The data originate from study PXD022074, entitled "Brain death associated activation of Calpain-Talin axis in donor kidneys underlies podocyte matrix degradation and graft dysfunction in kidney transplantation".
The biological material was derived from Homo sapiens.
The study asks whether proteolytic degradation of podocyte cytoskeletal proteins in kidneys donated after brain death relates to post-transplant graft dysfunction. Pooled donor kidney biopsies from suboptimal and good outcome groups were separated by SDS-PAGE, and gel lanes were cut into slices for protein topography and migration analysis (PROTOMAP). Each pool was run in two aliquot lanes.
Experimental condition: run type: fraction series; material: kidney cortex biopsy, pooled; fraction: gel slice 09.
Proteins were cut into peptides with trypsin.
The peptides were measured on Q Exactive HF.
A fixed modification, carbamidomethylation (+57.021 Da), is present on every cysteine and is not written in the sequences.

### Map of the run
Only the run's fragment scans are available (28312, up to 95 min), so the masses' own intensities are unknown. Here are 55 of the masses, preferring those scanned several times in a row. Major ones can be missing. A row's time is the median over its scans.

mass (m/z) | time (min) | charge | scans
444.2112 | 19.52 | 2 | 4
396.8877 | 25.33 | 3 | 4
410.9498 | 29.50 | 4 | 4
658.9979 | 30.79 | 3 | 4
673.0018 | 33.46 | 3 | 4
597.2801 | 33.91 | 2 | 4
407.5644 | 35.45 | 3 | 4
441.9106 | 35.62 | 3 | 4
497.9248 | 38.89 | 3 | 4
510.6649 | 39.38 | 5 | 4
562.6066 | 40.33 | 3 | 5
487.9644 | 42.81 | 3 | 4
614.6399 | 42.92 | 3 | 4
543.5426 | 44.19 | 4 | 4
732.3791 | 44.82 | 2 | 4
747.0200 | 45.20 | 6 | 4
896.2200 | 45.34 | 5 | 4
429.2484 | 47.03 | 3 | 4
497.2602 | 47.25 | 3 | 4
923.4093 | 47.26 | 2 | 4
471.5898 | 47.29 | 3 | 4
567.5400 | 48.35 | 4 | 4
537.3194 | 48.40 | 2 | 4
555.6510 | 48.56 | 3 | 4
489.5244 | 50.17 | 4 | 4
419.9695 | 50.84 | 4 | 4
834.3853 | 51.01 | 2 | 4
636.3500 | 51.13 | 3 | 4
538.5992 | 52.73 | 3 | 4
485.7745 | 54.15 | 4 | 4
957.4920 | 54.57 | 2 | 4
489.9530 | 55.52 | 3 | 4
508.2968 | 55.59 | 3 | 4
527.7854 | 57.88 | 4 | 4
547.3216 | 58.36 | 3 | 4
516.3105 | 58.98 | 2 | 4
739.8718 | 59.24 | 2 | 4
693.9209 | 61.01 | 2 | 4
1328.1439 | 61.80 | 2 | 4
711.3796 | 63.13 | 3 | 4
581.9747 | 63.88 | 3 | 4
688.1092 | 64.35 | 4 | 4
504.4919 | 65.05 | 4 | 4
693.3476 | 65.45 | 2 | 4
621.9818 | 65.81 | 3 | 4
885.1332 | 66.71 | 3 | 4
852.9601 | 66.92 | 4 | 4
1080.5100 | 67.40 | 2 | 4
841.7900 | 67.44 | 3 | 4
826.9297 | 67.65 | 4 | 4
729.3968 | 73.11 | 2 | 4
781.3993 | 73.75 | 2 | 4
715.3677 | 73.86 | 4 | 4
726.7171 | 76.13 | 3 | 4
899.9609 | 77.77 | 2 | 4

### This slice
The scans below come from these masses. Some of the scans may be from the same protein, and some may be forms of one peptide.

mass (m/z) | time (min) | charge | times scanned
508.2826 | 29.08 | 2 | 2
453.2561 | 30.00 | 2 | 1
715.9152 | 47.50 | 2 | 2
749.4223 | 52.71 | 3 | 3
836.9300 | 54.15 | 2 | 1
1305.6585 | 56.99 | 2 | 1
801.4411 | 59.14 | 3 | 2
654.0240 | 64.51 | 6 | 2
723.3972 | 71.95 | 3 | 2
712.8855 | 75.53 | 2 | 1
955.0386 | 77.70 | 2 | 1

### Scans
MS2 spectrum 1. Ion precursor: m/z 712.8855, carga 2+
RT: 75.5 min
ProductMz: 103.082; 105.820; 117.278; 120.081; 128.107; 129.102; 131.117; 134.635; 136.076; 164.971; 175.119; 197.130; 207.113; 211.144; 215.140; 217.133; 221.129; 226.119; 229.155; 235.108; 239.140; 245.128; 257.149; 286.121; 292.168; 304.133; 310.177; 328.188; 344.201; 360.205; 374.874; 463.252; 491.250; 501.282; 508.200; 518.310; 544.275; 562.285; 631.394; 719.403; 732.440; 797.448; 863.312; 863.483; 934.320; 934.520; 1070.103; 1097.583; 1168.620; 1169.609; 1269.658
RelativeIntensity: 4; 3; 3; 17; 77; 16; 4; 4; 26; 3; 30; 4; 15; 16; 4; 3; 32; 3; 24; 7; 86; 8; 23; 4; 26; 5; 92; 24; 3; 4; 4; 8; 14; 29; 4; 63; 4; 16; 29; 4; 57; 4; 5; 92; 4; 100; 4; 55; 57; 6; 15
Best match: (+42.01)-LTAYAMTIPFVR
Reliability: fairly high, 85%
Lower-ranked matches: something unlisted - very low, 15%
Annotation: 175.119 is y(1); 518.310 is y(4); 631.394 is y(5); 732.440 is y(6); 863.483 is y(7); 934.520 is y(8); 1097.583 is y(9); 1168.620 is y(10); 1269.658 is y(11); 257.149 is b(2); 328.188 is b(3); 491.250 is b(4); 562.285 is b(5); 501.282 is y(4)-NH3; 239.140 is b(2)-H2O; 310.177 is b(3)-H2O; 544.275 is b(5)-H2O; 128.107 is a(1); 229.155 is a(2); 197.130 is internal TI-H2O; 207.113 is internal AY-CO; 211.144 is internal IP; 215.140 is internal TI; 217.133 is internal PF-CO; 235.108 is internal AY; 245.128 is internal PF; 286.121 is internal AMT-H2O; 304.133 is internal AMT; 120.081 is imm F; 136.076 is imm Y

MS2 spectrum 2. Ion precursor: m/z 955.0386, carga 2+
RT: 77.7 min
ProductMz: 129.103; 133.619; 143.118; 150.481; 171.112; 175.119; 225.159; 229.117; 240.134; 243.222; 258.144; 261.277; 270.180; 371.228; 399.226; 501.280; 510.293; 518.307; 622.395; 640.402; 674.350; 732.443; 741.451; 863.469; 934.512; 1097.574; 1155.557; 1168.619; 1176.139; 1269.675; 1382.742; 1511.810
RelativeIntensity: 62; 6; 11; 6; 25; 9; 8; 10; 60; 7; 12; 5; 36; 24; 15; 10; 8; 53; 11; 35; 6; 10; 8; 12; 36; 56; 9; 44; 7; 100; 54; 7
Relative to scan 1, this peptide measures about 484.31 Da heavier. Shared peaks include scan 1's y(1), y(4), y(6), y(7), y(8), y(9), y(10) and y(11). Moved by the same mass: that scan's b(2) to 741.451 (b(7) here).
Best match: GLVEKLTAYAMTIPFVR
Reliability: high, 99%
Annotation: 175.119 is y(1); 518.307 is y(4); 732.443 is y(6); 863.469 is y(7); 934.512 is y(8); 1097.574 is y(9); 1168.619 is y(10); 1269.675 is y(11); 1382.742 is y(12); 171.112 is b(2); 270.180 is b(3); 399.226 is b(4); 640.402 is b(6); 741.451 is b(7); 501.280 is y(4)-NH3; 510.293 is b(5)-NH3; 622.395 is b(6)-H2O; 143.118 is a(2); 371.228 is a(4); 229.117 is internal VE; 240.134 is internal EK-H2O; 258.144 is internal EK

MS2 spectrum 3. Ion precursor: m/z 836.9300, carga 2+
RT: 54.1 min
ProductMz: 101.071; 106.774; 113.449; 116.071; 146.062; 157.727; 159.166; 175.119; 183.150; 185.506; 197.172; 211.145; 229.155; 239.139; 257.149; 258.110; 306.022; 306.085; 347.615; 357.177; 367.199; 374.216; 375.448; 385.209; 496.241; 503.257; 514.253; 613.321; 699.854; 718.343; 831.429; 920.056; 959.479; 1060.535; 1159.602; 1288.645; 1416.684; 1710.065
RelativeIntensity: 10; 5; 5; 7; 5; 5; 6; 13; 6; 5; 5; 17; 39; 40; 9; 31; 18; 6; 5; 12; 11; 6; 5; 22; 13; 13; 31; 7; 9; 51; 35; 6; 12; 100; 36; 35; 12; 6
Best match: (+42.01)-TLQEVTQLSQEAQR
Reliability: fairly high, 85%
Lower-ranked matches: something unlisted - very low, 15%
Annotation: 175.119 is y(1); 374.216 is y(3); 503.257 is y(4); 718.343 is y(6); 831.429 is y(7); 959.479 is y(8); 1060.535 is y(9); 1159.602 is y(10); 1288.645 is y(11); 1416.684 is y(12); 257.149 is b(2); 385.209 is b(3); 514.253 is b(4); 613.321 is b(5); 699.854 is y(12)-H2O++; 239.139 is b(2)-H2O; 367.199 is b(3)-H2O; 496.241 is b(4)-H2O; 116.071 is a(1); 229.155 is a(2); 258.110 is internal QE; 357.177 is internal QEV; 101.071 is imm Q

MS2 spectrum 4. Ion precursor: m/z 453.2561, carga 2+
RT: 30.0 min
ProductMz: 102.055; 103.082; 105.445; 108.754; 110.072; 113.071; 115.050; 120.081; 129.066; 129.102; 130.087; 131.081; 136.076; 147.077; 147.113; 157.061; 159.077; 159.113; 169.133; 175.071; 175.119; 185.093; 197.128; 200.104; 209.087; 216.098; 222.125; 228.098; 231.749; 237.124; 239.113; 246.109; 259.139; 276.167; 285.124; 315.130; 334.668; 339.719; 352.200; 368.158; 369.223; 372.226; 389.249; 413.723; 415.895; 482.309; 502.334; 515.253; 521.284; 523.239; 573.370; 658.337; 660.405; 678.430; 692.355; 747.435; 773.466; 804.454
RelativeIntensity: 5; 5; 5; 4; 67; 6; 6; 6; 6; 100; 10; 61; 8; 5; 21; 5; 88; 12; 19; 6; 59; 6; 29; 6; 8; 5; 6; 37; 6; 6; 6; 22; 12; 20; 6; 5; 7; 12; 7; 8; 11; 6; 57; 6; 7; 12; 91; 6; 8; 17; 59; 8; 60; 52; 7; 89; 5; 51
Best match: TGSSALLTR
Reliability: high, 99%
Annotation: 175.119 is y(1); 276.167 is y(2); 389.249 is y(3); 502.334 is y(4); 573.370 is y(5); 660.405 is y(6); 747.435 is y(7); 804.454 is y(8); 159.077 is b(2); 246.109 is b(3); 259.139 is y(2)-NH3; 372.226 is y(3)-NH3; 228.098 is b(3)-H2O; 315.130 is b(4)-H2O; 131.081 is a(2); 147.077 is internal SS-CO; 157.061 is internal SS-H2O; 175.071 is internal SS

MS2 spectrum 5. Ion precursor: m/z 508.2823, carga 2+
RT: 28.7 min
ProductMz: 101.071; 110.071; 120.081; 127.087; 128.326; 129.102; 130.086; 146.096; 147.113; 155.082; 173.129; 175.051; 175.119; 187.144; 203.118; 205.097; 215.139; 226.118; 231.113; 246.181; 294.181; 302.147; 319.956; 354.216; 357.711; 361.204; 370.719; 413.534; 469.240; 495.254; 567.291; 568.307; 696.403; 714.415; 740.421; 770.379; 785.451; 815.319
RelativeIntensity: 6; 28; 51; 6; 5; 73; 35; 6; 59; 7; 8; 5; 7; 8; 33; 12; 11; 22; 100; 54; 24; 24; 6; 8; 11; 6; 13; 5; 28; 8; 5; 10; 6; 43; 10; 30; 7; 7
Best match: (+26.02)-FGAPQKDVK
Reliability: fairly high, 90%
Annotation: 147.113 is y(1); 246.181 is y(2); 361.204 is y(3); 714.415 is y(6); 357.711 is y(6)++; 785.451 is y(7); 231.113 is b(2); 302.147 is b(3); 770.379 is b(7); 129.102 is y(1)-H2O; 130.086 is y(1)-NH3; 696.403 is y(6)-H2O; 146.096 is a(1); 203.118 is a(2); 226.118 is internal PQ; 354.216 is internal PQK; 469.240 is internal PQKD; 568.307 is internal PQKDV; 101.071 is imm Q; 120.081 is imm F

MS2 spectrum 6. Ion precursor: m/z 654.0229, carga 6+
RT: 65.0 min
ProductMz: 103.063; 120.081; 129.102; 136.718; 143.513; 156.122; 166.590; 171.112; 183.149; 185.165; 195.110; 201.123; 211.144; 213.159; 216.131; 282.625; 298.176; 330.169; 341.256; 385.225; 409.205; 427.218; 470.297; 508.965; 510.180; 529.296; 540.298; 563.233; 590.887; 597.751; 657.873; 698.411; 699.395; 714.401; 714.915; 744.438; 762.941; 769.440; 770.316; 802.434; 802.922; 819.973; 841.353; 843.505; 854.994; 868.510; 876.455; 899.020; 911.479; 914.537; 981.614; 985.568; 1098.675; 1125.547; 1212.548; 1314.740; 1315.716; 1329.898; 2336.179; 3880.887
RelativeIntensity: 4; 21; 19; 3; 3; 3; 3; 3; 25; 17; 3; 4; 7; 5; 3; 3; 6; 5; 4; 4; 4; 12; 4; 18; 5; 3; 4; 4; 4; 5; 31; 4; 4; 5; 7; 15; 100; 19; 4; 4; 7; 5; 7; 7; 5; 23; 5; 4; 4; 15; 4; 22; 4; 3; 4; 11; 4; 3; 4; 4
Best match: VLKEVEAVIPDHCIFASNTSALPISEIAAVSKRPEK
Reliability: high, 99%
Annotation: 744.438 is y(6); 843.505 is y(7); 914.537 is y(8); 985.568 is y(9); 1098.675 is y(10); 1314.740 is y(12); 657.873 is y(12)++; 714.401 is y(13)++; 762.941 is y(14)++; 508.965 is y(14)+++; 854.994 is y(16)++; 213.159 is b(2); 341.256 is b(3); 470.297 is b(4); 698.411 is b(6); 769.440 is b(7); 385.225 is b(7)++; 868.510 is b(8); 981.614 is b(9); 802.434 is b(14)++; 911.479 is b(16)++; 129.102 is y(1)-H2O; 185.165 is a(2); 171.112 is internal AV; 183.149 is internal IP-CO; 201.123 is internal IS; 211.144 is internal IP; 298.176 is internal PIS; 330.169 is internal ISE; 427.218 is internal PISE; 510.180 is internal PDHC; 120.081 is imm F

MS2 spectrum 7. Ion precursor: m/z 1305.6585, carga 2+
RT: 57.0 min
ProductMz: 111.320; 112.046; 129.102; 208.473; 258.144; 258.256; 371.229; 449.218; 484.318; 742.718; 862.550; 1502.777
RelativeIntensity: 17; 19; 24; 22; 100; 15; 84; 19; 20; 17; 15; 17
Best match: SAVLISSKPGCFIAGADINM(+15.99)LAACK
Reliability: low, 60%
Lower-ranked matches: something unlisted - low, 40%
Annotation: 449.218 is y(4); 258.144 is b(3); 371.229 is b(4); 484.318 is b(5); 129.102 is y(1)-H2O

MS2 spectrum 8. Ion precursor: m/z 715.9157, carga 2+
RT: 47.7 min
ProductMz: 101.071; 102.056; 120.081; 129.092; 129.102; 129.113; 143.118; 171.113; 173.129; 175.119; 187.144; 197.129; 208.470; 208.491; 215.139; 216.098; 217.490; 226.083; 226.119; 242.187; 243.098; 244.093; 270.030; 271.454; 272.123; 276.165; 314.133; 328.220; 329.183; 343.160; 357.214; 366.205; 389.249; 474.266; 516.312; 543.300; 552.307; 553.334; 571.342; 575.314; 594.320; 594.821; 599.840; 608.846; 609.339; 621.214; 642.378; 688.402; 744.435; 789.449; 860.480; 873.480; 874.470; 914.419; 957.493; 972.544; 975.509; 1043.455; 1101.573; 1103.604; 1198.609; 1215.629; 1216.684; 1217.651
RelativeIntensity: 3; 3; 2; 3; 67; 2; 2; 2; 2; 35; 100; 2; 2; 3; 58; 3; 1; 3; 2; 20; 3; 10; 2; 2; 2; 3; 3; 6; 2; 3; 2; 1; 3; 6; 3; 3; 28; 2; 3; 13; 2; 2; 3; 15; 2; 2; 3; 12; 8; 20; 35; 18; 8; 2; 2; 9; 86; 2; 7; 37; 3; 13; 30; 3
Best match: TILKDATLTALDR
Reliability: high, 99%
Annotation: 175.119 is y(1); 474.266 is y(4); 575.314 is y(5); 688.402 is y(6); 789.449 is y(7); 860.480 is y(8); 975.509 is y(9); 1103.604 is y(10); 552.307 is y(10)++; 1216.684 is y(11); 608.846 is y(11)++; 215.139 is b(2); 328.220 is b(3); 571.342 is b(5); 642.378 is b(6); 957.493 is y(9)-H2O; 543.300 is y(10)-H2O++; 599.840 is y(11)-H2O++; 197.129 is b(2)-H2O; 553.334 is b(5)-H2O; 187.144 is a(2); 242.187 is internal LK; 357.214 is internal LKD; 129.113 is imm R

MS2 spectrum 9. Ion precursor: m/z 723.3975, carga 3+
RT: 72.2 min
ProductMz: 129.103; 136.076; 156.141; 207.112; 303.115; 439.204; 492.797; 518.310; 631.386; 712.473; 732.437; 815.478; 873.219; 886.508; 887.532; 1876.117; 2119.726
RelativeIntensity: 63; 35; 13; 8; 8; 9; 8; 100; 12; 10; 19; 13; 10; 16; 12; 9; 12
Relative to scan 1, this peptide measures about 743.41 Da heavier. Recurring here: that scan's y(4), y(5) and y(6).
Best match: DKGLVEKLTAYAM(+15.99)TIPFVR
Reliability: low, 60%
Lower-ranked matches: something unlisted - low, 40%
Annotation: 518.310 is y(4); 631.386 is y(5); 732.437 is y(6); 492.797 is b(9)++; 815.478 is y(7)-CH4SO; 886.508 is y(8)-CH4SO; 136.076 is imm Y

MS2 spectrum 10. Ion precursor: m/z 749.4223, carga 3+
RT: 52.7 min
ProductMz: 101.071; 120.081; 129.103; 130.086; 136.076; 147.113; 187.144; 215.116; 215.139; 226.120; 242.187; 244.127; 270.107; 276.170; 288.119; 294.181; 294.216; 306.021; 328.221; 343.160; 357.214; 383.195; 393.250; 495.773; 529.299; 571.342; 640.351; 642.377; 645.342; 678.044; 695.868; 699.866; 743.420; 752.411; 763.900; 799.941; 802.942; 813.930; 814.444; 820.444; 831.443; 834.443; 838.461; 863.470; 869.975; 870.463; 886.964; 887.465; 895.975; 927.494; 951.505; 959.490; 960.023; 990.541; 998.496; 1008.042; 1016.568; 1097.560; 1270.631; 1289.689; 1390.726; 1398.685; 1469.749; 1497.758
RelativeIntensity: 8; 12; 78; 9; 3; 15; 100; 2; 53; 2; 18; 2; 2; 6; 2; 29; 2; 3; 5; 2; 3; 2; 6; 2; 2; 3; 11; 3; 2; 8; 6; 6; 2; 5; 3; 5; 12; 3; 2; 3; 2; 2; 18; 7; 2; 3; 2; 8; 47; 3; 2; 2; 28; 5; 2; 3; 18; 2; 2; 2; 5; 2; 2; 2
Against scan 8, this peptide measures about 815.43 Da heavier. Recurring here: scan 8's b(2), b(3), b(5) and b(6). Shifted by that mass, divided by the ion's charge: scan 8's y(1) to 990.541 (y(8) here), y(4) to 1289.689 (y(11) here), y(5) to 1390.726 (y(12) here), y(10)++ to 960.023 (y(17)++ here), y(11)++ to 1016.568 (y(18)++ here).
Best match: TILKDATLTALDRGQQQVFK
Reliability: high, 99%
Annotation: 147.113 is y(1); 294.181 is y(2); 393.250 is y(3); 834.443 is y(7); 990.541 is y(8); 495.773 is y(8)++; 1289.689 is y(11); 645.342 is y(11)++; 1390.726 is y(12); 695.868 is y(12)++; 752.411 is y(13)++; 802.942 is y(14)++; 838.461 is y(15)++; 895.975 is y(16)++; 960.023 is y(17)++; 640.351 is y(17)+++; 1016.568 is y(18)++; 678.044 is y(18)+++; 215.139 is b(2); 328.221 is b(3); 571.342 is b(5); 642.377 is b(6); 743.420 is b(7); 863.470 is b(16)++; 927.494 is b(17)++; 129.103 is y(1)-H2O; 130.086 is y(1)-NH3; 276.170 is y(2)-H2O; 886.964 is y(16)-H2O++; 887.465 is y(16)-NH3++; 951.505 is y(17)-NH3++; 1008.042 is y(18)-NH3++; 187.144 is a(2); 242.187 is internal LK; 244.127 is internal KD; 270.107 is internal DAT-H2O; 288.119 is internal DAT; 357.214 is internal LKD; 101.071 is imm Q; 120.081 is imm F

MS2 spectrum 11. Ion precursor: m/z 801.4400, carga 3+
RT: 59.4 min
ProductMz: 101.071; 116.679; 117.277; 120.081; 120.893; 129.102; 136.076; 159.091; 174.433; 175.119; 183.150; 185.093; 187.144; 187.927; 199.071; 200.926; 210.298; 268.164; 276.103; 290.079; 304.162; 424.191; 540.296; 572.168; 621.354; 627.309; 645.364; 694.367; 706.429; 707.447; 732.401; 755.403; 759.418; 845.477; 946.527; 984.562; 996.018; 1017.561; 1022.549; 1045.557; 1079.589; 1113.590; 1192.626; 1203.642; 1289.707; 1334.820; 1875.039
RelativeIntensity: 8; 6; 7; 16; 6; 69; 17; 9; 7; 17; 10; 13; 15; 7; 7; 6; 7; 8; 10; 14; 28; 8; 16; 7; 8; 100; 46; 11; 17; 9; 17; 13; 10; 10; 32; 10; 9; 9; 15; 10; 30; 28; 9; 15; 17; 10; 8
Best match: KMGLVDQLVEPLGPGLKPPEER
Reliability: fairly high, 90%
Annotation: 175.119 is y(1); 304.162 is y(2); 627.309 is y(5); 755.403 is y(6); 1022.549 is y(9); 1079.589 is y(10); 540.296 is y(10)++; 1289.707 is y(12); 645.364 is y(12)++; 759.418 is y(14)++; 984.562 is b(9); 1113.590 is b(10); 1192.626 is b(11)-H2O; 268.164 is internal PLG; 101.071 is imm Q

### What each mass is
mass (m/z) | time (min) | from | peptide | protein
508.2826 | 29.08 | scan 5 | (+26.02)-FGAPQKDVK | HADHA
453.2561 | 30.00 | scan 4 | TGSSALLTR | HADHA
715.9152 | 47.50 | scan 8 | TILKDATLTALDR | HADHA
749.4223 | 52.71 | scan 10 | TILKDATLTALDRGQQQVFK | HADHA
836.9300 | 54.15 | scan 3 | (+42.01)-TLQEVTQLSQEAQR | HADHA
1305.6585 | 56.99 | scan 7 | SAVLISSKPGCFIAGADINM(+15.99)LAACK (uncertain) | HADHA, if the peptide is right
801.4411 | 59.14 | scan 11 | KMGLVDQLVEPLGPGLKPPEER | HADHA
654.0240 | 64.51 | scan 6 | VLKEVEAVIPDHCIFASNTSALPISEIAAVSKRPEK | HADHA
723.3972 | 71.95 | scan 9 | DKGLVEKLTAYAM(+15.99)TIPFVR (uncertain) | HADHA, if the peptide is right
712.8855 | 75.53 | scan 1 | (+42.01)-LTAYAMTIPFVR | HADHA
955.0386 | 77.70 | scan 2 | GLVEKLTAYAMTIPFVR | HADHA

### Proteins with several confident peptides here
- Scans 1, 2, 3, 4, 5, 6, 8, 10 and 11: 9 peptides of Trifunctional enzyme subunit alpha, mitochondrial (HADHA, P40939). These scans cover residues 30-38, 112-125, 214-235, 263-279, 354-362, 387-406 and 458-493 of its 763 residues. Scans 7 and 9 may belong here too.